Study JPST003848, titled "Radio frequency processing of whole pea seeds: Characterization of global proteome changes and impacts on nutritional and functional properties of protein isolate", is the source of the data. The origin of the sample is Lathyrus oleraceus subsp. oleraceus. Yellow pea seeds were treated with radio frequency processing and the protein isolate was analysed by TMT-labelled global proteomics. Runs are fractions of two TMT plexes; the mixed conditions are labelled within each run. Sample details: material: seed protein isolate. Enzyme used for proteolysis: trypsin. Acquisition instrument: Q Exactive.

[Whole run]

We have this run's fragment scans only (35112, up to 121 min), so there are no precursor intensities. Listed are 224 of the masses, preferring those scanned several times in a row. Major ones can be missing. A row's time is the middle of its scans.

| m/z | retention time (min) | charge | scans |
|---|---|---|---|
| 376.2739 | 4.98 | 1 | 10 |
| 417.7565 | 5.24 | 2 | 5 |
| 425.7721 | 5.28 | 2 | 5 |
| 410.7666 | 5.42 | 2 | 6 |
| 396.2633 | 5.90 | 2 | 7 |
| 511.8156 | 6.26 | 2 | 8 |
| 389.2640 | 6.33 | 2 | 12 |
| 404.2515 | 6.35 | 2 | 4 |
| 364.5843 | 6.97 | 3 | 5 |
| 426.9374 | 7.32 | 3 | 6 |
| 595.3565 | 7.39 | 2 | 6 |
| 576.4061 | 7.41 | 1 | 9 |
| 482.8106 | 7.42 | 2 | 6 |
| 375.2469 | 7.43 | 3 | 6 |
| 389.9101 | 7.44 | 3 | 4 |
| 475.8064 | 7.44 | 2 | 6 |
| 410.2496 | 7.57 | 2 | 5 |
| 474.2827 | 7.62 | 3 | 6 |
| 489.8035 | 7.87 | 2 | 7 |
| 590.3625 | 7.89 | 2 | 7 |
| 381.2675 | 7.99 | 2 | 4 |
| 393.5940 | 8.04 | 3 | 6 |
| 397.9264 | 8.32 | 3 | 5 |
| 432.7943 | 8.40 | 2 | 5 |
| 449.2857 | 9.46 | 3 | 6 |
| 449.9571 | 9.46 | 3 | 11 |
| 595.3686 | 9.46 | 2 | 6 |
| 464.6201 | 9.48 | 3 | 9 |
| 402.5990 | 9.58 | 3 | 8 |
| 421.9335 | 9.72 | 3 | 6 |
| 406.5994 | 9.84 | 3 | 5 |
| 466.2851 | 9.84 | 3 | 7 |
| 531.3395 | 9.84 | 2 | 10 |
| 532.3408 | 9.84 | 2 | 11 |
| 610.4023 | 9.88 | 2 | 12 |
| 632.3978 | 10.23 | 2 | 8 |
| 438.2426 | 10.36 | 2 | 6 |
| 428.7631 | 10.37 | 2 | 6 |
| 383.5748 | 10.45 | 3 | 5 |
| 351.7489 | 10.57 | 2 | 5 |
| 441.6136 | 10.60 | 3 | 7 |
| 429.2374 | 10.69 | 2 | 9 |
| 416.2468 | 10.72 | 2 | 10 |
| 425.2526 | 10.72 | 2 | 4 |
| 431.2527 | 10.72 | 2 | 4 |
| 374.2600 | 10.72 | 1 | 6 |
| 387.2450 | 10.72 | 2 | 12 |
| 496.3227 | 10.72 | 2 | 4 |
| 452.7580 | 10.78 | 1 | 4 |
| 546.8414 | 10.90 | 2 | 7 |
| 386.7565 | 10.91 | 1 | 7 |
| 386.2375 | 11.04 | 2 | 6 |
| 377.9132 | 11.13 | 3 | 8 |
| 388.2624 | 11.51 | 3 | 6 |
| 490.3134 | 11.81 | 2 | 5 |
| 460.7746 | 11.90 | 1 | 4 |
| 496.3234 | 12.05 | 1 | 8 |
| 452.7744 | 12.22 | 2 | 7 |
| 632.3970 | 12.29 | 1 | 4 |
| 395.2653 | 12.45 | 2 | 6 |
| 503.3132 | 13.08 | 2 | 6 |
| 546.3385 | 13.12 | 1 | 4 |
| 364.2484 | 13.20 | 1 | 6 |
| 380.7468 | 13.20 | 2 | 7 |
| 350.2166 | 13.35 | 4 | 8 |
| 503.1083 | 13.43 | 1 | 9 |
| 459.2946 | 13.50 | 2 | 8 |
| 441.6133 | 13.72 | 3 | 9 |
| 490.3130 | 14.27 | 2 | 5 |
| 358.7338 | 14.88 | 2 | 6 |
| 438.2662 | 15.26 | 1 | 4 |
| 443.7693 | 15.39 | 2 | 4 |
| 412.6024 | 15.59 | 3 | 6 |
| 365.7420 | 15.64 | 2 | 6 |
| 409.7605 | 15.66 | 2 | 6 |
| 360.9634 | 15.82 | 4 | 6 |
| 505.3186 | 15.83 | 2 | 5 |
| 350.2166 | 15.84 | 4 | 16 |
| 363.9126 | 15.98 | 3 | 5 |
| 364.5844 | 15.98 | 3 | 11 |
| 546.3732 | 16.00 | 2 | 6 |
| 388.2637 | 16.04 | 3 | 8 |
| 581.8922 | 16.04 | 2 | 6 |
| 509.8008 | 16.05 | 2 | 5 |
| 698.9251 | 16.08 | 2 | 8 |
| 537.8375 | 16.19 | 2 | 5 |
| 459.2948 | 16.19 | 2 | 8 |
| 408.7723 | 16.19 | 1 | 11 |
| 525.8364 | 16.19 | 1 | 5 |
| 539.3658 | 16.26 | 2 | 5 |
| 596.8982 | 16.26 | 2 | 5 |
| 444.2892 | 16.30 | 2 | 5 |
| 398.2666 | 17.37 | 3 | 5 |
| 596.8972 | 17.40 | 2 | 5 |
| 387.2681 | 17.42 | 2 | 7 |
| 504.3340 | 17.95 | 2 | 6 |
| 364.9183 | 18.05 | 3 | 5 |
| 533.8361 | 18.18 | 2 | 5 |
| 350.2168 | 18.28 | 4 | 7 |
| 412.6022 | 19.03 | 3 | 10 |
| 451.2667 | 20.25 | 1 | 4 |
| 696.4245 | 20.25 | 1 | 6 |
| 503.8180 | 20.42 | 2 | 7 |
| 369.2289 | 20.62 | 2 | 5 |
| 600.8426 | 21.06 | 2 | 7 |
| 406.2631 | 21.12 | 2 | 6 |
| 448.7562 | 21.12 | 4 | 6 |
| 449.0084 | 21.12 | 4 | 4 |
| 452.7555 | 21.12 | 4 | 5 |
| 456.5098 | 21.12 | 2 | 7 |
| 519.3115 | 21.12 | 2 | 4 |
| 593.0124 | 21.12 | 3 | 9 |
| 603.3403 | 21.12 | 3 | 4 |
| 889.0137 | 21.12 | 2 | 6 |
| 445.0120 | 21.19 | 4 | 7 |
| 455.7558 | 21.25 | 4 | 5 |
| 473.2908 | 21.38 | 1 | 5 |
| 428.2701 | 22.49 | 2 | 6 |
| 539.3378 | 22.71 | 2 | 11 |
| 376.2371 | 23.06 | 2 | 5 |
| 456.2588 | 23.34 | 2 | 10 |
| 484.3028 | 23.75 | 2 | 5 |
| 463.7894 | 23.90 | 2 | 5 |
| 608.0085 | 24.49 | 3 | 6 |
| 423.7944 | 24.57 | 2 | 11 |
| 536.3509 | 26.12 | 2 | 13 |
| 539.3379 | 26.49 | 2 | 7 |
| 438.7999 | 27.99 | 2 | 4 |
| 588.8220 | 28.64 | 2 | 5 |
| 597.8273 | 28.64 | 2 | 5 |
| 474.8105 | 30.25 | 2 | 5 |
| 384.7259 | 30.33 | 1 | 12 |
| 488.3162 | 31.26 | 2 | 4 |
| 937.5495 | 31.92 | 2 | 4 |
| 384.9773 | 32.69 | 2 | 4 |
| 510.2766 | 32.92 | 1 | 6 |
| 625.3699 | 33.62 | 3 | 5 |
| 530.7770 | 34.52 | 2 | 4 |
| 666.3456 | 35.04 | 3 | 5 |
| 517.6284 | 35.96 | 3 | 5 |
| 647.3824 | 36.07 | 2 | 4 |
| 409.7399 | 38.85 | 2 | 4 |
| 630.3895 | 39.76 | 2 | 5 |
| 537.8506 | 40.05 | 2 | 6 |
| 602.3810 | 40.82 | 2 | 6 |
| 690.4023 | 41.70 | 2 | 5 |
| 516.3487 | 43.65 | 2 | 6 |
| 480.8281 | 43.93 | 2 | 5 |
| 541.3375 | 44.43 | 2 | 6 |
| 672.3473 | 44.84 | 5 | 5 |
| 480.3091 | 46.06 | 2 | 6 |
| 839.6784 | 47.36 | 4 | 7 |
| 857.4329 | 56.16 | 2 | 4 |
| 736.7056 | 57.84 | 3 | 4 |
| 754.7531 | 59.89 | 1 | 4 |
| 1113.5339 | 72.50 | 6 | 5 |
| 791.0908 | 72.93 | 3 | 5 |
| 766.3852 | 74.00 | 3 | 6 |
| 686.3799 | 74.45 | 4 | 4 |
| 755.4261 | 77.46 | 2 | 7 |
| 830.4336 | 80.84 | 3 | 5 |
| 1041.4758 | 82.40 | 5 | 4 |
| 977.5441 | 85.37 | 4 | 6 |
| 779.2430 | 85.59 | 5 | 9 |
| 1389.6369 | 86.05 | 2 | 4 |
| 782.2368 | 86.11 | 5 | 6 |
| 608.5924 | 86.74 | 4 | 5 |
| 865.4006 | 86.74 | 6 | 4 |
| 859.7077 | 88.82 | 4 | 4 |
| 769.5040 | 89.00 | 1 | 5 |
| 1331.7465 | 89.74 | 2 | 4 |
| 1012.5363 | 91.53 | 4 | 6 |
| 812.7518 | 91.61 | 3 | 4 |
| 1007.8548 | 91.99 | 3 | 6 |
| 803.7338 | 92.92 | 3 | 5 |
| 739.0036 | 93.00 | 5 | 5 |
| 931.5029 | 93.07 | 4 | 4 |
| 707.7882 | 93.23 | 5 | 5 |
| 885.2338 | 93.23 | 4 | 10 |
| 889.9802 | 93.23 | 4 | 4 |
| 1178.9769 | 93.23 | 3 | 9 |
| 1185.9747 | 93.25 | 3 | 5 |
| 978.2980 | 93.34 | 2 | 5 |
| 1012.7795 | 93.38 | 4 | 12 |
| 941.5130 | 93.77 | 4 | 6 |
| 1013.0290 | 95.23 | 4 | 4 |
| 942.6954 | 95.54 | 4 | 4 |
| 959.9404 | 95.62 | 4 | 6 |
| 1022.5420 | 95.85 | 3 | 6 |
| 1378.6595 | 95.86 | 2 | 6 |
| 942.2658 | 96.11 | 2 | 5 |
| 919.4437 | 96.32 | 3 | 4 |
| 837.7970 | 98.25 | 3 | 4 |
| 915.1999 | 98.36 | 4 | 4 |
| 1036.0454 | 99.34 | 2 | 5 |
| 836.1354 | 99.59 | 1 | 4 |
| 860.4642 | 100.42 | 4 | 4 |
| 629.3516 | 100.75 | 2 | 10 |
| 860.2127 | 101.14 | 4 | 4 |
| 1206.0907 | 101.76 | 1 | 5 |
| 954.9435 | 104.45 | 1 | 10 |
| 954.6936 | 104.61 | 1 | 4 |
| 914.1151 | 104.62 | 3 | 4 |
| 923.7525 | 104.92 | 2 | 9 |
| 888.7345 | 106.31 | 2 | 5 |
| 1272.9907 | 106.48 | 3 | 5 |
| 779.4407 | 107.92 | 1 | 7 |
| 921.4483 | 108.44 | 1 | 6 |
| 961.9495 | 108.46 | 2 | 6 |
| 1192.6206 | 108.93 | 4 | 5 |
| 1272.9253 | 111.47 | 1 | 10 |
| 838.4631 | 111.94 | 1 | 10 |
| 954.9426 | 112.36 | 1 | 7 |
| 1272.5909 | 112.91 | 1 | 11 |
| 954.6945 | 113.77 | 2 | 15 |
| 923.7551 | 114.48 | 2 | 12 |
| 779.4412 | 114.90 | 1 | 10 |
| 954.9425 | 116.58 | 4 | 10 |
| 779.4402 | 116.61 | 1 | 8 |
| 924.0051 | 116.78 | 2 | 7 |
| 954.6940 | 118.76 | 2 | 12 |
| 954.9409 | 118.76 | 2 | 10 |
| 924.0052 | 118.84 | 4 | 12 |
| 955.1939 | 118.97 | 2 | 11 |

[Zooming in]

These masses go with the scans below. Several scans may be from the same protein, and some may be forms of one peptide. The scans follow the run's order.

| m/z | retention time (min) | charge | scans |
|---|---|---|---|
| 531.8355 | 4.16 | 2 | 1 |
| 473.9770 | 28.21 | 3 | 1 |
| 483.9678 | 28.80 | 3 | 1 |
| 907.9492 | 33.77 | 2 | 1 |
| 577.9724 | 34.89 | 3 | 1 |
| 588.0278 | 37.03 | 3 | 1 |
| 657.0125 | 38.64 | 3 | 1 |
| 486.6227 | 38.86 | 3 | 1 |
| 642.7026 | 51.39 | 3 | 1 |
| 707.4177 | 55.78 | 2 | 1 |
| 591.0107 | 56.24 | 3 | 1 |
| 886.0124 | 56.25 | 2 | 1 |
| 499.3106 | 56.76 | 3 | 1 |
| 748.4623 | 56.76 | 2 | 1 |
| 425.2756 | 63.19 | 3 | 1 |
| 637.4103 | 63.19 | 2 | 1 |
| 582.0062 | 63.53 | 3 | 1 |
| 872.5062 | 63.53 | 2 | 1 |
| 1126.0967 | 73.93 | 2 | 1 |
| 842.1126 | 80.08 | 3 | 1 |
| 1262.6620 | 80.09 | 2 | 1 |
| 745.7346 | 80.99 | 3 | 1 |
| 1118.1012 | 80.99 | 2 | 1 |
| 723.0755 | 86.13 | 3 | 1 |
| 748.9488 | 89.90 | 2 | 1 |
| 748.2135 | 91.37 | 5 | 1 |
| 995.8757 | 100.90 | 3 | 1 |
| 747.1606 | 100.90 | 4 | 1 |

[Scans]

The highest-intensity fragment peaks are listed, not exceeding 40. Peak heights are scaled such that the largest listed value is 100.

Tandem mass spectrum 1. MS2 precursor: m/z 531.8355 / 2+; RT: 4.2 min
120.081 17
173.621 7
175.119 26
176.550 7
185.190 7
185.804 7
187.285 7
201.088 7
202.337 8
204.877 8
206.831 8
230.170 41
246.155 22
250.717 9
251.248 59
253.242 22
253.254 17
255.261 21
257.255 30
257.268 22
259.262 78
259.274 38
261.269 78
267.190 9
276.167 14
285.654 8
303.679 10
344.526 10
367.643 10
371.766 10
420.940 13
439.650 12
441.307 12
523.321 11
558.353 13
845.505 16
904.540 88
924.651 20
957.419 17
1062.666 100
ID: no peptide assigned

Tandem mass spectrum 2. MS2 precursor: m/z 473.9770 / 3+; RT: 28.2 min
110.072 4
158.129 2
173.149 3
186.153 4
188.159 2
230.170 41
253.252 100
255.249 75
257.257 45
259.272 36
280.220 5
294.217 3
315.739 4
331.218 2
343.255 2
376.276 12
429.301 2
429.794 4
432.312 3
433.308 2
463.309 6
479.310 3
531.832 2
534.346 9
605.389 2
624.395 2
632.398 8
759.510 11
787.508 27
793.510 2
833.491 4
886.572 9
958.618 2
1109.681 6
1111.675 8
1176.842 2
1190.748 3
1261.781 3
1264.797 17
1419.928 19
ID: [TMT6plex]-K[TMT6plex]AEVASK[TMT6plex] (confidence 0.99)
From: Large ribosomal subunit protein eL24 (KIW84_031473, A0A9D5AXH1)
What each peak is:
* 230.170 = cleaved tag
* 294.217 = b1²⁺
* 376.276 = y1
* 463.309 = y2
* 479.310 = b5²⁺
* 534.346 = y3
* 759.510 = a3
* 787.508 = b3
* 833.491 = y6
* 886.572 = b4

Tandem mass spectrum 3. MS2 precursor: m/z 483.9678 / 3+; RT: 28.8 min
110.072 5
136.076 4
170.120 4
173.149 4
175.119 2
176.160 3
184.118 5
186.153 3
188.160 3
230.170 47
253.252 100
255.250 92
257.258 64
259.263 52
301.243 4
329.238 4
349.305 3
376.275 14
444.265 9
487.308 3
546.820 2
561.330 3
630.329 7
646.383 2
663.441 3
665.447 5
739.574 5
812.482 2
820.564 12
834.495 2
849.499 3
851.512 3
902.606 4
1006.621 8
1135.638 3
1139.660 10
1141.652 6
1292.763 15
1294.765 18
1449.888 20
ID: [TMT6plex]-VDADSK[TMT6plex]K[TMT6plex] (confidence 0.90)
From: DUF3700 domain-containing protein (KIW84_063299, A0A9D5A732)
What each peak is:
* 230.170 = cleaved tag
* 301.243 = a1
* 329.238 = b1
* 376.275 = y1
* 444.265 = b2
* 487.308 = a3
* 561.330 = y6²⁺
* 630.329 = b4
* 820.564 = y3
* 1006.621 = y5
* 1449.888 = prec

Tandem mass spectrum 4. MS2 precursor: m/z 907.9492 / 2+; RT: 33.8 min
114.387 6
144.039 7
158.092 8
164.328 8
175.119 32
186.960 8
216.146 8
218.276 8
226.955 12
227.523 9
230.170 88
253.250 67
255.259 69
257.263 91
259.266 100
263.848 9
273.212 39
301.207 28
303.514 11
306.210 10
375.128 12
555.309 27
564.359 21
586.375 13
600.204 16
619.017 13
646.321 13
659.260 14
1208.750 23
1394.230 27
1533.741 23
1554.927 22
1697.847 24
ID: no peptide assigned

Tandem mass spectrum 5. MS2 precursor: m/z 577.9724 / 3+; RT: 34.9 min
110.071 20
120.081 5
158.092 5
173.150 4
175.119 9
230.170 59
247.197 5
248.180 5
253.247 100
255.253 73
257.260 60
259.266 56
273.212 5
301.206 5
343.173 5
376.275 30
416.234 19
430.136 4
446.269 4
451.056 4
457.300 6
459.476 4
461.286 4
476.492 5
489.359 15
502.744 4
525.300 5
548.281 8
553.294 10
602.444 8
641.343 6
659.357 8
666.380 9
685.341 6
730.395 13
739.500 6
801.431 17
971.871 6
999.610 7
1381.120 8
ID: [TMT6plex]-QVDSAAVFHNASTR (confidence 0.99)
From: Delta-1-pyrroline-5-carboxylate synthase (KIW84_053650, A0A9D4WVI4)
What each peak is:
* 110.071 = immonium H
* 120.081 = immonium F
* 158.092 = y1-NH3
* 175.119 = y1
* 230.170 = cleaved tag
* 343.173 = y6²⁺
* 457.300 = b2
* 548.281 = y5
* 641.343 = b4-H2O
* 659.357 = b4
* 685.341 = y6
* 730.395 = b5
* 801.431 = b6

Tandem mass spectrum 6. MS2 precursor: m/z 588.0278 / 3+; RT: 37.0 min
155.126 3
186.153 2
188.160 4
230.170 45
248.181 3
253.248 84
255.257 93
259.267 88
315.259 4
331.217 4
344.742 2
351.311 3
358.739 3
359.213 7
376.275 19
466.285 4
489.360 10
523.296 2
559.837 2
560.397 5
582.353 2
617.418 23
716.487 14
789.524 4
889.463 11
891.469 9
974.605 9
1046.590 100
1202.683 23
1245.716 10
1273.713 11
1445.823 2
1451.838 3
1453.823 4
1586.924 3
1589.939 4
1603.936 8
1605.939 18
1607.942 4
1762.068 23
ID: [TMT6plex]-EK[TMT6plex]TNDVGALK[TMT6plex] (confidence 0.99)
From: Uncharacterized protein (KIW84_032973, A0A9D4XWD7)
What each peak is:
* 230.170 = cleaved tag
* 331.217 = a1
* 358.739 = b2²⁺
* 359.213 = b1
* 376.275 = y1
* 466.285 = b4²⁺
* 489.360 = y2
* 560.397 = y3
* 582.353 = prec-NH3³⁺
* 617.418 = y4
* 716.487 = y5
* 789.524 = a3
* 1046.590 = b5
* 1202.683 = b7
* 1245.716 = a8
* 1273.713 = b8
* 1762.068 = prec

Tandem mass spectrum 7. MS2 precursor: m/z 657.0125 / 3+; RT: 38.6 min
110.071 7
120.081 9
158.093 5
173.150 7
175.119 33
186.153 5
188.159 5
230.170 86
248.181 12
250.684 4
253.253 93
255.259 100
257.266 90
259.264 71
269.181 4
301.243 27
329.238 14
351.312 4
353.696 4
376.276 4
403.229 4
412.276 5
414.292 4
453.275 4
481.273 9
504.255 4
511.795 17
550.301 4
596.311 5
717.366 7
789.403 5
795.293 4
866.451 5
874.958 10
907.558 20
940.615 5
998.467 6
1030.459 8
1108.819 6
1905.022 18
ID: [TMT6plex]-VM[Oxidation]QNNDDK[TMT6plex]FLDR (confidence 0.99)
From: Cupin type-1 domain-containing protein (KIW84_076090, A0A9D4VX01)
What each peak is:
* 120.081 = immonium F
* 158.093 = y1-NH3
* 175.119 = y1
* 230.170 = cleaved tag
* 301.243 = a1
* 329.238 = b1
* 403.229 = y3
* 412.276 = b2-CH4SO
* 511.795 = y6²⁺
* 550.301 = y4
* 907.558 = y5

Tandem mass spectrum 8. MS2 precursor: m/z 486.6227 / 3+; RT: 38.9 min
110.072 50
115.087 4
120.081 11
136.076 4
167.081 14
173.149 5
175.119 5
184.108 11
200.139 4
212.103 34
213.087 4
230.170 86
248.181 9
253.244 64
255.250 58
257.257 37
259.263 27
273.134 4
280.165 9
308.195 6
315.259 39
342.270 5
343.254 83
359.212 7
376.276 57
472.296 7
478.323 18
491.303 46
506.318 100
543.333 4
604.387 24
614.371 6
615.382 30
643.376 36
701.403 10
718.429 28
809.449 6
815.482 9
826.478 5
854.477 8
ID: [TMT6plex]-IYHPNIDK[TMT6plex] (confidence 0.99)
From: E2 ubiquitin-conjugating enzyme (KIW84_056699, A0A9D4X176)
What each peak is:
* 110.072 = immonium H
* 136.076 = immonium Y
* 184.108 = int PN-CO
* 212.103 = int PN
* 230.170 = cleaved tag
* 315.259 = a1
* 343.254 = b1
* 376.276 = y1
* 478.323 = a2
* 491.303 = y2
* 506.318 = b2
* 604.387 = y3
* 615.382 = a3
* 643.376 = b3
* 701.403 = y4-NH3
* 718.429 = y4
* 815.482 = y5
* 826.478 = a5
* 854.477 = b5

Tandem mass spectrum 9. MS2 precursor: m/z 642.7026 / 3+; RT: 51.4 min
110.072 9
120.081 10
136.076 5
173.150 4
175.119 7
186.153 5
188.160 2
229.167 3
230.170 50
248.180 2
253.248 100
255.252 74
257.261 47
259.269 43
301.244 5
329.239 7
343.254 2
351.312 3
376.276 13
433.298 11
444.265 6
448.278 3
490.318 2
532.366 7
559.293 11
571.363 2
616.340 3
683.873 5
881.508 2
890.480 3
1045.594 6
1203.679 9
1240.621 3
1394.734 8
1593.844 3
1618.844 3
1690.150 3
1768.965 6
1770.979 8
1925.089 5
ID: [TMT6plex]-VDDK[TMT6plex]EWYVGK[TMT6plex] (confidence 0.99)
From: Polyadenylate-binding protein (KIW84_060351, A0A9D4W2D5)
What each peak is:
* 136.076 = immonium Y
* 230.170 = cleaved tag
* 301.244 = a1
* 329.239 = b1
* 376.276 = y1
* 433.298 = y2
* 444.265 = b2
* 532.366 = y3
* 559.293 = b3
* 616.340 = b6²⁺
* 881.508 = y5
* 1045.594 = b5
* 1394.734 = b7

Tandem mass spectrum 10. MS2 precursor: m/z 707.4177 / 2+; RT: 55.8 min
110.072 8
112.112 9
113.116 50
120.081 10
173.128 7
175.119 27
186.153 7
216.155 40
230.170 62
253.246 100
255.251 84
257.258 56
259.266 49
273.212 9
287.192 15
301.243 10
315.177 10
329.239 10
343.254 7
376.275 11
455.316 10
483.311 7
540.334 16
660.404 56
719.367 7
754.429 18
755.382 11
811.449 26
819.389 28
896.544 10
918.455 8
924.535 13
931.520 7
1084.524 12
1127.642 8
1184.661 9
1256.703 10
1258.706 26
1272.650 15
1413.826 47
ID: [TMT6plex]-GPVGVDGLLTTR (confidence 0.99)
From: Delta-1-pyrroline-5-carboxylate synthase (KIW84_053650, A0A9D4WVI4)
What each peak is:
* 175.119 = y1
* 230.170 = cleaved tag
* 287.192 = b1
* 455.316 = a3
* 483.311 = b3
* 540.334 = b4
* 660.404 = y6
* 754.429 = b6
* 811.449 = b7
* 896.544 = a8
* 924.535 = b8
* 931.520 = y9
* 1127.642 = y11
* 1413.826 = prec

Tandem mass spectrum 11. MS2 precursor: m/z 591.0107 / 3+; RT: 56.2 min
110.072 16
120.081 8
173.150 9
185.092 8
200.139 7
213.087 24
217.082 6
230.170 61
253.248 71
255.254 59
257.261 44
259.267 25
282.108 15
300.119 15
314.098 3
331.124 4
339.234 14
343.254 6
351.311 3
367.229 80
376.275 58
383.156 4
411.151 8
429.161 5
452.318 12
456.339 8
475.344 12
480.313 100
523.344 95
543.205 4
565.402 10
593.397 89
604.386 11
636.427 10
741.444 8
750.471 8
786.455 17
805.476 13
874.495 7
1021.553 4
ID: [TMT6plex]-HLLPDSENIFK[TMT6plex] (confidence 0.99)
From: Heat shock 70 kDa protein 8 (KIW84_065475, A0A9D5A9T4)
What each peak is:
* 110.072 = immonium H
* 120.081 = immonium F
* 185.092 = int PD-CO
* 213.087 = int PD
* 217.082 = int SE
* 230.170 = cleaved tag
* 282.108 = int PDS-H2O
* 300.119 = int PDS
* 331.124 = int SEN
* 339.234 = a1
* 367.229 = b1
* 376.275 = y1
* 429.161 = int PDSE
* 452.318 = a2
* 480.313 = b2
* 523.344 = y2
* 543.205 = int PDSEN
* 565.402 = a3
* 593.397 = b3
* 636.427 = y3
* 750.471 = y4
* 805.476 = b5
* 874.495 = b6-H2O
* 1021.553 = b7

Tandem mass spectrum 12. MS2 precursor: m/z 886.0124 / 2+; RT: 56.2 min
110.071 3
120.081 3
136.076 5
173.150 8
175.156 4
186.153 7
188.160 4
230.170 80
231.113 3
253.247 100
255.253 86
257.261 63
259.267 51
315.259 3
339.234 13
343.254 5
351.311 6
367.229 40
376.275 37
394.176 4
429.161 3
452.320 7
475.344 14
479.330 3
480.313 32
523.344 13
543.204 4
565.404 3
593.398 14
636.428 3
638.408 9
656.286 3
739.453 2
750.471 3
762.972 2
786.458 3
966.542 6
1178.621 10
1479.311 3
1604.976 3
The same neutral mass as scan 11, in a different charge state and at about the same time. The peaks in common include that scan's b1, b2, b3, y1, y2, y3 and y4.
ID: [TMT6plex]-HLLPDSENIFK[TMT6plex] (confidence 0.99)
From: Heat shock 70 kDa protein 8 (KIW84_065475, A0A9D5A9T4)
What each peak is:
* 110.071 = immonium H
* 120.081 = immonium F
* 230.170 = cleaved tag
* 339.234 = a1
* 367.229 = b1
* 376.275 = y1
* 429.161 = int PDSE
* 452.320 = a2
* 480.313 = b2
* 523.344 = y2
* 543.204 = int PDSEN
* 565.404 = a3
* 593.398 = b3
* 636.428 = y3
* 656.286 = int PDSENI
* 750.471 = y4
* 966.542 = y6
* 1178.621 = y8

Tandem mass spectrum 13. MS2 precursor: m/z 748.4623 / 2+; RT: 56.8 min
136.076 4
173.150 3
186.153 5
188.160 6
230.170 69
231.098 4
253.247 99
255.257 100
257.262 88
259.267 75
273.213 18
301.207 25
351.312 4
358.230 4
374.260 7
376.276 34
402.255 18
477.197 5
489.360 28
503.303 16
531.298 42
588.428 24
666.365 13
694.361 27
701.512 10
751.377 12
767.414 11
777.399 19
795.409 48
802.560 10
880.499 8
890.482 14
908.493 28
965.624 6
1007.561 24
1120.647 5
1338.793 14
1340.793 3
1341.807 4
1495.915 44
ID: [TMT6plex]-ATEYTIVLK[TMT6plex] (confidence 0.99)
From: Cupin type-1 domain-containing protein (KIW84_076090, A0A9D4VX01)
What each peak is:
* 136.076 = immonium Y
* 230.170 = cleaved tag
* 231.098 = int TE
* 273.213 = a1
* 301.207 = b1
* 374.260 = a2
* 376.276 = y1
* 402.255 = b2
* 489.360 = y2
* 503.303 = a3
* 531.298 = b3
* 588.428 = y3
* 666.365 = a4
* 694.361 = b4
* 701.512 = y4
* 767.414 = a5
* 777.399 = b5-H2O
* 795.409 = b5
* 802.560 = y5
* 880.499 = a6
* 890.482 = b6-H2O
* 908.493 = b6
* 965.624 = y6
* 1007.561 = b7
* 1120.647 = b8
* 1495.915 = prec

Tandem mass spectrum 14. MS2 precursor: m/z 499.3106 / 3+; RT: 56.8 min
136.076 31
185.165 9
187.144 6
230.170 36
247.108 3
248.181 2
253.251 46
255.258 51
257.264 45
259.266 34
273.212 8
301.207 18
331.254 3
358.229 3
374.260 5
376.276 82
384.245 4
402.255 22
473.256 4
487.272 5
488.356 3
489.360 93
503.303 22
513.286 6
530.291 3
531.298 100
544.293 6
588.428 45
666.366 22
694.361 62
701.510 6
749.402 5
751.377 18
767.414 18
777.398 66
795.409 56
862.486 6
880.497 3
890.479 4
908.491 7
Same neutral mass as scan 13, in a different charge state and at about the same time. Recurring here: that scan's b3, b4, b5, b6, y1, y2, y3 and y4.
ID: [TMT6plex]-ATEYTIVLK[TMT6plex] (confidence 0.99)
From: Cupin type-1 domain-containing protein (KIW84_076090, A0A9D4VX01)
What each peak is:
* 136.076 = immonium Y
* 230.170 = cleaved tag
* 273.212 = a1
* 301.207 = b1
* 374.260 = a2
* 376.276 = y1
* 384.245 = b2-H2O
* 402.255 = b2
* 489.360 = y2
* 503.303 = a3
* 513.286 = b3-H2O
* 531.298 = b3
* 588.428 = y3
* 666.366 = a4
* 694.361 = b4
* 701.510 = y4
* 767.414 = a5
* 777.398 = b5-H2O
* 795.409 = b5
* 880.497 = a6
* 890.479 = b6-H2O
* 908.491 = b6

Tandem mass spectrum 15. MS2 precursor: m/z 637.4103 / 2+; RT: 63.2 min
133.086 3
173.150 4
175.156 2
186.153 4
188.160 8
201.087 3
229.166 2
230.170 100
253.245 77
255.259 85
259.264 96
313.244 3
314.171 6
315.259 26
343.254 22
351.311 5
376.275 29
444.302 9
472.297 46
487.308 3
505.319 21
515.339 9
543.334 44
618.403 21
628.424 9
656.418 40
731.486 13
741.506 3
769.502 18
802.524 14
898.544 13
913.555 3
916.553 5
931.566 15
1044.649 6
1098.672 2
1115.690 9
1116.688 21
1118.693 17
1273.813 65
ID: [TMT6plex]-IEALLEK[TMT6plex] (confidence 0.99)
From: Uncharacterized protein (KIW84_032973, A0A9D4XWD7)
What each peak is:
* 230.170 = cleaved tag
* 314.171 = int EAL
* 315.259 = a1
* 343.254 = b1
* 376.275 = y1
* 444.302 = a2
* 472.297 = b2
* 487.308 = y2-H2O
* 505.319 = y2
* 515.339 = a3
* 543.334 = b3
* 618.403 = y3
* 628.424 = a4
* 656.418 = b4
* 731.486 = y4
* 741.506 = a5
* 769.502 = b5
* 802.524 = y5
* 898.544 = b6
* 913.555 = y6-H2O
* 931.566 = y6
* 1273.813 = prec

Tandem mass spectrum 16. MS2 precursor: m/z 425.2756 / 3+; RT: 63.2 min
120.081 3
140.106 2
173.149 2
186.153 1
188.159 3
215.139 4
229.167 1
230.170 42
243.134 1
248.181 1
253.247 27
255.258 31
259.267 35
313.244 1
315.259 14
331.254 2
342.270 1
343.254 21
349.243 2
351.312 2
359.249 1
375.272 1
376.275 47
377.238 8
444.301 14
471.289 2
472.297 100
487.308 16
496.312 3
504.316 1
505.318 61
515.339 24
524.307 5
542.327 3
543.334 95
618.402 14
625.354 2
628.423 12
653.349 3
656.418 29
Same neutral mass as scan 15, in a different charge state and at about the same time. The peaks in common include scan 15's b1, b2, b3, b4, y1, y2 and y3.
ID: [TMT6plex]-IEALLEK[TMT6plex] (confidence 0.98)
From: Uncharacterized protein (KIW84_032973, A0A9D4XWD7)
What each peak is:
* 215.139 = int LE-CO
* 230.170 = cleaved tag
* 243.134 = int LE
* 315.259 = a1
* 343.254 = b1
* 359.249 = y1-NH3
* 376.275 = y1
* 444.301 = a2
* 472.297 = b2
* 487.308 = y2-H2O
* 505.318 = y2
* 515.339 = a3
* 543.334 = b3
* 618.402 = y3
* 628.423 = a4
* 656.418 = b4

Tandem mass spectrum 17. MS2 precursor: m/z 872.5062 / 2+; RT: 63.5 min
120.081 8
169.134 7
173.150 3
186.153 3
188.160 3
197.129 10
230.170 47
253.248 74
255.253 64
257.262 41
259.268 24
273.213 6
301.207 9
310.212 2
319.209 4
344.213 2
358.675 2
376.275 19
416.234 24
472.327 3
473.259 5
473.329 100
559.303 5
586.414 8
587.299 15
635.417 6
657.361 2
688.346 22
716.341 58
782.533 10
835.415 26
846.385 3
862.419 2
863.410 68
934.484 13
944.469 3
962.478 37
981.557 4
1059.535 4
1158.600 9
ID: [TMT6plex]-ADGNEFVPVIPK[TMT6plex] (confidence 0.99)
From: a variant or close relative of Heat shock 70 kDa protein 8 (KIW84_065475, A0A9D5A9T4)
What each peak is:
* 120.081 = immonium F
* 169.134 = int VP-CO
* 197.129 = int VP
* 230.170 = cleaved tag
* 273.213 = a1
* 301.207 = b1
* 310.212 = int PVI
* 376.275 = y1
* 416.234 = b2
* 473.259 = b3
* 473.329 = y2
* 559.303 = a4
* 586.414 = y3
* 587.299 = b4
* 688.346 = a5
* 716.341 = b5
* 782.533 = y5
* 835.415 = a6
* 846.385 = b6-NH3
* 863.410 = b6
* 934.484 = a7
* 944.469 = b7-H2O
* 962.478 = b7
* 1059.535 = b8
* 1158.600 = b9

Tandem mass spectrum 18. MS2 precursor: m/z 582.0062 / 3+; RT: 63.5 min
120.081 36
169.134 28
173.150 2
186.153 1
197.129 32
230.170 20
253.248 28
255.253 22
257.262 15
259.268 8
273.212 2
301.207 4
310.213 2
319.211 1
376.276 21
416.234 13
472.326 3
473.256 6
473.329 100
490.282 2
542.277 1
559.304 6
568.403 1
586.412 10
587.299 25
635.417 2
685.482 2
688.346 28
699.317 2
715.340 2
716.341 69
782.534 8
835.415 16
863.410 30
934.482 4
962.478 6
The same neutral mass as scan 17, at another charge and at about the same time. Recurring here: that scan's b4, b5, b6, b7, y1, y2, y3 and y5.
ID: [TMT6plex]-ADGNEFVPVIPK[TMT6plex] (confidence 0.99)
From: a variant or close relative of Heat shock 70 kDa protein 8 (KIW84_065475, A0A9D5A9T4)
What each peak is:
* 120.081 = immonium F
* 169.134 = int VP-CO
* 197.129 = int VP
* 230.170 = cleaved tag
* 273.212 = a1
* 301.207 = b1
* 310.213 = int PVI
* 376.276 = y1
* 416.234 = b2
* 473.256 = b3
* 473.329 = y2
* 559.304 = a4
* 568.403 = y3-H2O
* 586.412 = y3
* 587.299 = b4
* 685.482 = y4
* 688.346 = a5
* 699.317 = b5-NH3
* 716.341 = b5
* 782.534 = y5
* 835.415 = a6
* 863.410 = b6
* 934.482 = a7
* 962.478 = b7

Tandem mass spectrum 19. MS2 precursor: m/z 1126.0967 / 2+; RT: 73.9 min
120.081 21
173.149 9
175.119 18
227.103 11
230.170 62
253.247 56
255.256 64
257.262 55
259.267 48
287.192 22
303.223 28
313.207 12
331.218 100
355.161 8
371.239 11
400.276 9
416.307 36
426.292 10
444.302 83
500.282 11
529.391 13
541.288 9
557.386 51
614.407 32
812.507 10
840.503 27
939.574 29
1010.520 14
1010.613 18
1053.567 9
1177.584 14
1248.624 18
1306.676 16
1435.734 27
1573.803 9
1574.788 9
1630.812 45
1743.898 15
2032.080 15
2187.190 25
ID: [TMT6plex]-TILGPEVAASFGVSEEIM[Oxidation]R (confidence 0.90)
From: Cupin type-1 domain-containing protein (KIW84_076090, A0A9D4VX01)
What each peak is:
* 120.081 = immonium F
* 175.119 = y1
* 227.103 = int PE
* 230.170 = cleaved tag
* 303.223 = a1
* 331.218 = b1
* 371.239 = y3-CH4SO
* 416.307 = a2
* 426.292 = b2-H2O
* 444.302 = b2
* 500.282 = y4-CH4SO
* 529.391 = a3
* 557.386 = b3
* 614.407 = b4
* 812.507 = a6
* 840.503 = b6
* 939.574 = b7
* 1010.613 = b8
* 1177.584 = y11-CH4SO
* 1248.624 = y12-CH4SO
* 1630.812 = y16-CH4SO
* 1743.898 = y17-CH4SO

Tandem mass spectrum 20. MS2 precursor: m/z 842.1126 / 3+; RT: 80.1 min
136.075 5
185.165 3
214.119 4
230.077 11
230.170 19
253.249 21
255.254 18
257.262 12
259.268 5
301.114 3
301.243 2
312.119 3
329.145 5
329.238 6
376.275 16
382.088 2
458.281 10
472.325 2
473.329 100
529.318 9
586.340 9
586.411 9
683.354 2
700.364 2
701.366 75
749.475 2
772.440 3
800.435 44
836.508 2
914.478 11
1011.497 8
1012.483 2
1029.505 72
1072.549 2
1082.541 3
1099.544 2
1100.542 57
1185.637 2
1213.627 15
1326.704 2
ID: [+229.1629]-VEAGDVNDAIIVGGC[+45.9877]SYIPK[+229.1629] (confidence 0.90)
From: Heat shock 70 kDa protein 8 (KIW84_065475, A0A9D5A9T4)
What each peak is:
* 136.075 = immonium Y
* 214.119 = int VN
* 230.077 = int ND
* 230.170 = cleaved tag
* 301.114 = int NDA
* 301.243 = a1
* 329.145 = int DVN
* 329.238 = b1
* 376.275 = y1
* 458.281 = b2
* 473.329 = y2
* 529.318 = b3
* 586.340 = b4
* 586.411 = y3
* 683.354 = b5-H2O
* 701.366 = b5
* 749.475 = y4
* 772.440 = a6
* 800.435 = b6
* 836.508 = y5
* 914.478 = b7
* 1011.497 = b8-H2O
* 1012.483 = b8-NH3
* 1029.505 = b8
* 1072.549 = a9
* 1082.541 = b9-H2O
* 1099.544 = y8
* 1100.542 = b9
* 1185.637 = a10
* 1213.627 = b10
* 1326.704 = b11

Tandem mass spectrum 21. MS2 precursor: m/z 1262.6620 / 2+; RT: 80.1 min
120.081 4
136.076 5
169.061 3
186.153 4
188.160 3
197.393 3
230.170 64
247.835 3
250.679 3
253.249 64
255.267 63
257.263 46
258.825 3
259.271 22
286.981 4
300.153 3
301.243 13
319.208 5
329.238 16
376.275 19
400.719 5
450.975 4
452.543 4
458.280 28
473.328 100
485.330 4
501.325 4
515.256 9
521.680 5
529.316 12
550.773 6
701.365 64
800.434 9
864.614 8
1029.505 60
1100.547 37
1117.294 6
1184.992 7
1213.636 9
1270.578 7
The same neutral mass as scan 20, in a different charge state and at about the same time. The peaks in common include scan 20's b2, b3, b5, b6, b8, b9, y1 and y2.
ID: [+229.1629]-VEAGDVNDAIIVGGC[+45.9877]SYIPK[+229.1629] (confidence 0.90)
From: Heat shock 70 kDa protein 8 (KIW84_065475, A0A9D5A9T4)
What each peak is:
* 136.076 = immonium Y
* 230.170 = cleaved tag
* 300.153 = int DAI
* 301.243 = a1
* 329.238 = b1
* 376.275 = y1
* 458.280 = b2
* 473.328 = y2
* 501.325 = a3
* 529.316 = b3
* 701.365 = b5
* 800.434 = b6
* 1029.505 = b8
* 1100.547 = b9

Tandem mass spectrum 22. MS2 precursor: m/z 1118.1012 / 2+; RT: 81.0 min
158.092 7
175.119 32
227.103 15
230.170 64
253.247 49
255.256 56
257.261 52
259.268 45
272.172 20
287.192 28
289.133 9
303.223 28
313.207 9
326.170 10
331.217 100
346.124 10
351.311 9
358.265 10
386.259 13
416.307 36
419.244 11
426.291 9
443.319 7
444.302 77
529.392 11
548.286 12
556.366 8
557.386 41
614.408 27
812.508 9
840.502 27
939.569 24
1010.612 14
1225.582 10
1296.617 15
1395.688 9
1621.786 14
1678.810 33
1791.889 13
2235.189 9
Compared with scan 19, the neutral mass is about 15.99 Da lighter. Recurring here: that scan's b1, b2, b3, b4, b6, b7, b8 and y1.
ID: [TMT6plex]-TILGPEVAASFGVSEEIMR (confidence 0.99)
From: Cupin type-1 domain-containing protein (KIW84_076090, A0A9D4VX01)
What each peak is:
* 158.092 = y1-NH3
* 175.119 = y1
* 227.103 = int PE
* 230.170 = cleaved tag
* 289.133 = y2-NH3
* 303.223 = a1
* 326.170 = int PEV
* 331.217 = b1
* 346.124 = int SEE
* 416.307 = a2
* 419.244 = y3
* 426.291 = b2-H2O
* 444.302 = b2
* 529.392 = a3
* 548.286 = y4
* 557.386 = b3
* 614.408 = b4
* 812.508 = a6
* 840.502 = b6
* 939.569 = b7
* 1010.612 = b8
* 1225.582 = y11
* 1296.617 = y12
* 1395.688 = y13
* 1621.786 = y15
* 1678.810 = y16
* 1791.889 = y17
* 2235.189 = prec

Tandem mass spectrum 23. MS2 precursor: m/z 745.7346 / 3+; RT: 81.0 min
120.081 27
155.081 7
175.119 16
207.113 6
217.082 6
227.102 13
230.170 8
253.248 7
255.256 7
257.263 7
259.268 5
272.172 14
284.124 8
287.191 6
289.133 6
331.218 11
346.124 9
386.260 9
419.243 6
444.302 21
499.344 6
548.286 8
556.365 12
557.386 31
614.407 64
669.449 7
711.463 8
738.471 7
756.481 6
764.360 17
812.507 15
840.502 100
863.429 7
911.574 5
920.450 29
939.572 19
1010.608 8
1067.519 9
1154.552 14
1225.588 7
The same neutral mass as scan 22, in a different charge state and at about the same time. Shared peaks include scan 22's b4, b6, b7, b8, y1, y3, y4 and y11.
ID: [TMT6plex]-TILGPEVAASFGVSEEIMR (confidence 0.99)
From: Cupin type-1 domain-containing protein (KIW84_076090, A0A9D4VX01)
What each peak is:
* 120.081 = immonium F
* 155.081 = int GP
* 175.119 = y1
* 217.082 = int SE
* 227.102 = int PE
* 230.170 = cleaved tag
* 284.124 = int GPE
* 289.133 = y2-NH3
* 331.218 = b1
* 346.124 = int SEE
* 419.243 = y3
* 444.302 = b2
* 548.286 = y4
* 557.386 = b3
* 614.407 = b4
* 711.463 = b5
* 764.360 = y6
* 812.507 = a6
* 840.502 = b6
* 863.429 = y7
* 911.574 = a7
* 920.450 = y8
* 939.572 = b7
* 1010.608 = b8
* 1067.519 = y9
* 1154.552 = y10
* 1225.588 = y11

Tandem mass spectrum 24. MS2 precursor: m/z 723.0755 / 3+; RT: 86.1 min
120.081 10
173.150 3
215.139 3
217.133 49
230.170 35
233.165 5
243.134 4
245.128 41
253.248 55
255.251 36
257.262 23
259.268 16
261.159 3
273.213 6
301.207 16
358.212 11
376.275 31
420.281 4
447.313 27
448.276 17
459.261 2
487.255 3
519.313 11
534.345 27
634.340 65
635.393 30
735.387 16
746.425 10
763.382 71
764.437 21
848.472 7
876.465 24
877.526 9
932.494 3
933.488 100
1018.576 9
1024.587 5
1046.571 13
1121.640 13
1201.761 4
ID: [TMT6plex]-AFADELGIPFLETSAK[TMT6plex] (confidence 0.99)
From: GTP-binding protein (KIW84_015915, Q08152)
What each peak is:
* 120.081 = immonium F
* 215.139 = int EL-CO
* 217.133 = int PF-CO
* 230.170 = cleaved tag
* 233.165 = int FL-CO
* 243.134 = int EL
* 245.128 = int PF
* 261.159 = int FL
* 273.213 = a1
* 301.207 = b1
* 358.212 = int IPF
* 376.275 = y1
* 420.281 = a2
* 447.313 = y2
* 448.276 = b2
* 487.255 = int PFLE
* 519.313 = b3
* 534.345 = y3
* 634.340 = b4
* 635.393 = y4
* 735.387 = a5
* 746.425 = y5-H2O
* 763.382 = b5
* 764.437 = y5
* 848.472 = a6
* 876.465 = b6
* 877.526 = y6
* 933.488 = b7
* 1018.576 = a8
* 1024.587 = y7
* 1046.571 = b8
* 1121.640 = y8

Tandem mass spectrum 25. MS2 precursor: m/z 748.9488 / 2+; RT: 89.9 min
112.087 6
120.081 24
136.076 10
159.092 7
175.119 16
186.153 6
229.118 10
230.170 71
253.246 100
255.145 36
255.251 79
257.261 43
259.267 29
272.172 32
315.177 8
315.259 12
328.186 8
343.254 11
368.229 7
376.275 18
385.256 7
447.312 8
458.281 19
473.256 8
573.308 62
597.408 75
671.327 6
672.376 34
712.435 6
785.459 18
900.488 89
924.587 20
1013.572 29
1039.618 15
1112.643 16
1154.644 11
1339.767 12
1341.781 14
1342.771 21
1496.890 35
ID: [TMT6plex]-LDDVIDLVIPR (confidence 0.99)
From: Delta-1-pyrroline-5-carboxylate synthase (KIW84_053650, A0A9D4WVI4)
What each peak is:
* 112.087 = immonium R-NH3
* 175.119 = y1
* 229.118 = int ID
* 230.170 = cleaved tag
* 255.145 = y2-NH3
* 272.172 = y2
* 315.259 = a1
* 328.186 = int DVI
* 343.254 = b1
* 368.229 = y3-NH3
* 385.256 = y3
* 458.281 = b2
* 573.308 = b3
* 597.408 = y5
* 672.376 = b4
* 712.435 = y6
* 785.459 = b5
* 900.488 = b6
* 924.587 = y8
* 1013.572 = b7
* 1039.618 = y9
* 1112.643 = b8
* 1154.644 = y10
* 1496.890 = prec

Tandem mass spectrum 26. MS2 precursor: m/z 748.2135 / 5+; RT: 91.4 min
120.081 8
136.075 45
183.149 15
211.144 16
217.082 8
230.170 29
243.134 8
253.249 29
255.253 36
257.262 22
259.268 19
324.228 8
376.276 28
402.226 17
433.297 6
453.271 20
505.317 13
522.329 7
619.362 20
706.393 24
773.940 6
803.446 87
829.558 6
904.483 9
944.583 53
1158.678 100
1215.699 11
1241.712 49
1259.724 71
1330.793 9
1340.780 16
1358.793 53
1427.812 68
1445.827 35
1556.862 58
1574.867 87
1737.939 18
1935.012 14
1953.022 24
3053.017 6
ID: [TMT6plex]-K[TMT6plex]IEDVDTVSEYSQPLLELMATIPSNEK[TMT6plex] (confidence 0.99)
From: (S)-hydroxynitrile lyase (KIW84_042723, A0A9D4XFZ5)
What each peak is:
* 136.075 = immonium Y
* 183.149 = int PL-CO
* 211.144 = int PL
* 217.082 = int DT
* 230.170 = cleaved tag
* 243.134 = int IE
* 324.228 = int PLL
* 376.276 = y1
* 402.226 = y5²⁺
* 453.271 = int PLLE
* 505.317 = y2
* 522.329 = b5²⁺
* 619.362 = y3
* 706.393 = y4
* 803.446 = y5
* 829.558 = b3
* 944.583 = b4
* 1158.678 = b6
* 1241.712 = b7-H2O
* 1259.724 = b7
* 1330.793 = a8
* 1340.780 = b8-H2O
* 1358.793 = b8
* 1427.812 = b9-H2O
* 1445.827 = b9
* 1556.862 = b10-H2O
* 1574.867 = b10
* 1737.939 = b11
* 1935.012 = b13-H2O
* 1953.022 = b13

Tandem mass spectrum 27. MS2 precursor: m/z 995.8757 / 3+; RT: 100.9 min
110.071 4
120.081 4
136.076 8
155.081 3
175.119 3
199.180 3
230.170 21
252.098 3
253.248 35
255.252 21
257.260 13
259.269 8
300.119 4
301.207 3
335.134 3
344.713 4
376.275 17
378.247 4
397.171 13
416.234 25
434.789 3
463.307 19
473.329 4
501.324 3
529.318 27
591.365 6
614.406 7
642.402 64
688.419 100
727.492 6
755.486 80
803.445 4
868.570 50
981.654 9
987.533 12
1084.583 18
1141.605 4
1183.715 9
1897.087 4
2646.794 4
ID: [TMT6plex]-ADLLILLSDVDGLYNGPPSDPQSK[TMT6plex] (confidence 0.99)
From: Delta-1-pyrroline-5-carboxylate synthase (KIW84_053650, A0A9D4WVI4)
What each peak is:
* 136.076 = immonium Y
* 155.081 = int GP
* 230.170 = cleaved tag
* 300.119 = int PSD
* 301.207 = b1
* 335.134 = int YNG
* 344.713 = y4²⁺
* 376.275 = y1
* 397.171 = int PPSD
* 416.234 = b2
* 463.307 = y2
* 501.324 = a3
* 529.318 = b3
* 591.365 = y3
* 614.406 = a4
* 642.402 = b4
* 688.419 = y4
* 727.492 = a5
* 755.486 = b5
* 803.445 = y5
* 868.570 = b6
* 981.654 = b7
* 987.533 = y7
* 1084.583 = y8
* 1141.605 = y9
* 1183.715 = b9

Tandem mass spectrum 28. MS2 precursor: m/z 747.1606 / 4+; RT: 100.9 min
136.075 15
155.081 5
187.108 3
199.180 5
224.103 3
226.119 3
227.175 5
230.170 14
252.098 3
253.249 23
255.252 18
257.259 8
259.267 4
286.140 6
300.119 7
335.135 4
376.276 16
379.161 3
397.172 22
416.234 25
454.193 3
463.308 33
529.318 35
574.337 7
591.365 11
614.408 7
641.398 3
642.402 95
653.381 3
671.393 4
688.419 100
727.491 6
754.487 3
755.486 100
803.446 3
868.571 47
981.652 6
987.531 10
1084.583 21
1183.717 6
Same neutral mass as scan 27, at another charge and at about the same time. Shared peaks include that scan's b9, y1, y2, y3, y4, y5, y7 and y8.
ID: [TMT6plex]-ADLLILLSDVDGLYNGPPSDPQSK[TMT6plex] (confidence 0.99)
From: Delta-1-pyrroline-5-carboxylate synthase (KIW84_053650, A0A9D4WVI4)
What each peak is:
* 136.075 = immonium Y
* 155.081 = int GP
* 199.180 = int LL-CO
* 226.119 = int PQ
* 227.175 = int LL
* 230.170 = cleaved tag
* 286.140 = int DGL
* 300.119 = int PSD
* 335.135 = int YNG
* 376.276 = y1
* 397.172 = int PPSD
* 416.234 = b2
* 463.308 = y2
* 529.318 = b3
* 574.337 = y3-NH3
* 591.365 = y3
* 614.408 = a4
* 642.402 = b4
* 671.393 = y4-NH3
* 688.419 = y4
* 727.491 = a5
* 755.486 = b5
* 803.446 = y5
* 868.571 = b6
* 981.652 = b7
* 987.531 = y7
* 1084.583 = y8
* 1183.717 = b9

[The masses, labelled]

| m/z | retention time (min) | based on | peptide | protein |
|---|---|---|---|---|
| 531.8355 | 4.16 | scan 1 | no label | - |
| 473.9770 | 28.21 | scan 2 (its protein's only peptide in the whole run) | [TMT6plex]-K[TMT6plex]AEVASK[TMT6plex] | Large ribosomal subunit protein eL24 (A0A9D5AXH1) (rests on one peptide) |
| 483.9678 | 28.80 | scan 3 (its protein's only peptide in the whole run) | [TMT6plex]-VDADSK[TMT6plex]K[TMT6plex] | DUF3700 domain-containing protein (A0A9D5A732) (rests on one peptide) |
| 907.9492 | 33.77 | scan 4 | no label | - |
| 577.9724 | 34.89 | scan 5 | [TMT6plex]-QVDSAAVFHNASTR | Delta-1-pyrroline-5-carboxylate synthase (A0A9D4WVI4) |
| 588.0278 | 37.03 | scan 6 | [TMT6plex]-EK[TMT6plex]TNDVGALK[TMT6plex] | Uncharacterized protein (A0A9D4XWD7) |
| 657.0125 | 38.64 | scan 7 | [TMT6plex]-VM[Oxidation]QNNDDK[TMT6plex]FLDR | Cupin type-1 domain-containing protein (A0A9D4VX01) |
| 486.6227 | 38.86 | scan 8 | [TMT6plex]-IYHPNIDK[TMT6plex] | E2 ubiquitin-conjugating enzyme (A0A9D4X176) |
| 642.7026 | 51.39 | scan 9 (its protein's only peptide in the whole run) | [TMT6plex]-VDDK[TMT6plex]EWYVGK[TMT6plex] | Polyadenylate-binding protein (A0A9D4W2D5) (rests on one peptide) |
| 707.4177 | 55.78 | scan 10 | [TMT6plex]-GPVGVDGLLTTR | Delta-1-pyrroline-5-carboxylate synthase (A0A9D4WVI4) |
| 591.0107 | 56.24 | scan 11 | [TMT6plex]-HLLPDSENIFK[TMT6plex] | Heat shock 70 kDa protein 8 (A0A9D5A9T4) |
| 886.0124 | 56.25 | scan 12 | [TMT6plex]-HLLPDSENIFK[TMT6plex] | Heat shock 70 kDa protein 8 (A0A9D5A9T4) |
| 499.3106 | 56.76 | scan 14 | [TMT6plex]-ATEYTIVLK[TMT6plex] | Cupin type-1 domain-containing protein (A0A9D4VX01) |
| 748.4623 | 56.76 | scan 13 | [TMT6plex]-ATEYTIVLK[TMT6plex] | Cupin type-1 domain-containing protein (A0A9D4VX01) |
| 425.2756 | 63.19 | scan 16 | [TMT6plex]-IEALLEK[TMT6plex] | Uncharacterized protein (A0A9D4XWD7) |
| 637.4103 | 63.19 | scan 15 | [TMT6plex]-IEALLEK[TMT6plex] | Uncharacterized protein (A0A9D4XWD7) |
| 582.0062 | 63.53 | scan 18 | [TMT6plex]-ADGNEFVPVIPK[TMT6plex] | a variant or close relative of Heat shock 70 kDa protein 8 (A0A9D5A9T4) |
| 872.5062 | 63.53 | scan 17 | [TMT6plex]-ADGNEFVPVIPK[TMT6plex] | a variant or close relative of Heat shock 70 kDa protein 8 (A0A9D5A9T4) |
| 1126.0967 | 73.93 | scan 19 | [TMT6plex]-TILGPEVAASFGVSEEIM[Oxidation]R | Cupin type-1 domain-containing protein (A0A9D4VX01) |
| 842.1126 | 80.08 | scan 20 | [+229.1629]-VEAGDVNDAIIVGGC[+45.9877]SYIPK[+229.1629] | Heat shock 70 kDa protein 8 (A0A9D5A9T4) |
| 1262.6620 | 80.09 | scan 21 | [+229.1629]-VEAGDVNDAIIVGGC[+45.9877]SYIPK[+229.1629] | Heat shock 70 kDa protein 8 (A0A9D5A9T4) |
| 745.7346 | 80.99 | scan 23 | [TMT6plex]-TILGPEVAASFGVSEEIMR | Cupin type-1 domain-containing protein (A0A9D4VX01) |
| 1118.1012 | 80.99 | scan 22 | [TMT6plex]-TILGPEVAASFGVSEEIMR | Cupin type-1 domain-containing protein (A0A9D4VX01) |
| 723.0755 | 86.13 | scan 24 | [TMT6plex]-AFADELGIPFLETSAK[TMT6plex] | GTP-binding protein (Q08152) |
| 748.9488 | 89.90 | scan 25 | [TMT6plex]-LDDVIDLVIPR | Delta-1-pyrroline-5-carboxylate synthase (A0A9D4WVI4) |
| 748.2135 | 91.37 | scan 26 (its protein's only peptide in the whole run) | [TMT6plex]-K[TMT6plex]IEDVDTVSEYSQPLLELMATIPSNEK[TMT6plex] | (S)-hydroxynitrile lyase (A0A9D4XFZ5) (rests on one peptide) |
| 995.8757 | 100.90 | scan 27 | [TMT6plex]-ADLLILLSDVDGLYNGPPSDPQSK[TMT6plex] | Delta-1-pyrroline-5-carboxylate synthase (A0A9D4WVI4) |
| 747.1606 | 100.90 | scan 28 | [TMT6plex]-ADLLILLSDVDGLYNGPPSDPQSK[TMT6plex] | Delta-1-pyrroline-5-carboxylate synthase (A0A9D4WVI4) |

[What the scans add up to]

- Scans 5, 10, 25, 27 and 28: 4 peptides of Delta-1-pyrroline-5-carboxylate synthase (KIW84_053650, A0A9D4WVI4). These scans cover residues 189-212, 480-490, 642-655 and 679-690 of its 715 residues.
- Scans 6, 15 and 16: 2 peptides of Uncharacterized protein (KIW84_032973, A0A9D4XWD7). These scans cover residues 181-190 and 200-206 of its 232 residues.
- Scans 7, 13, 14, 19, 22 and 23: 3 peptides of Cupin type-1 domain-containing protein (KIW84_076090, A0A9D4VX01). These scans cover residues 28-39, 305-313 and 383-401 of its 454 residues.
- Scans 11, 12, 17, 18, 20 and 21: 3 peptides of Heat shock 70 kDa protein 8 (KIW84_065475, A0A9D5A9T4) or of its close relatives.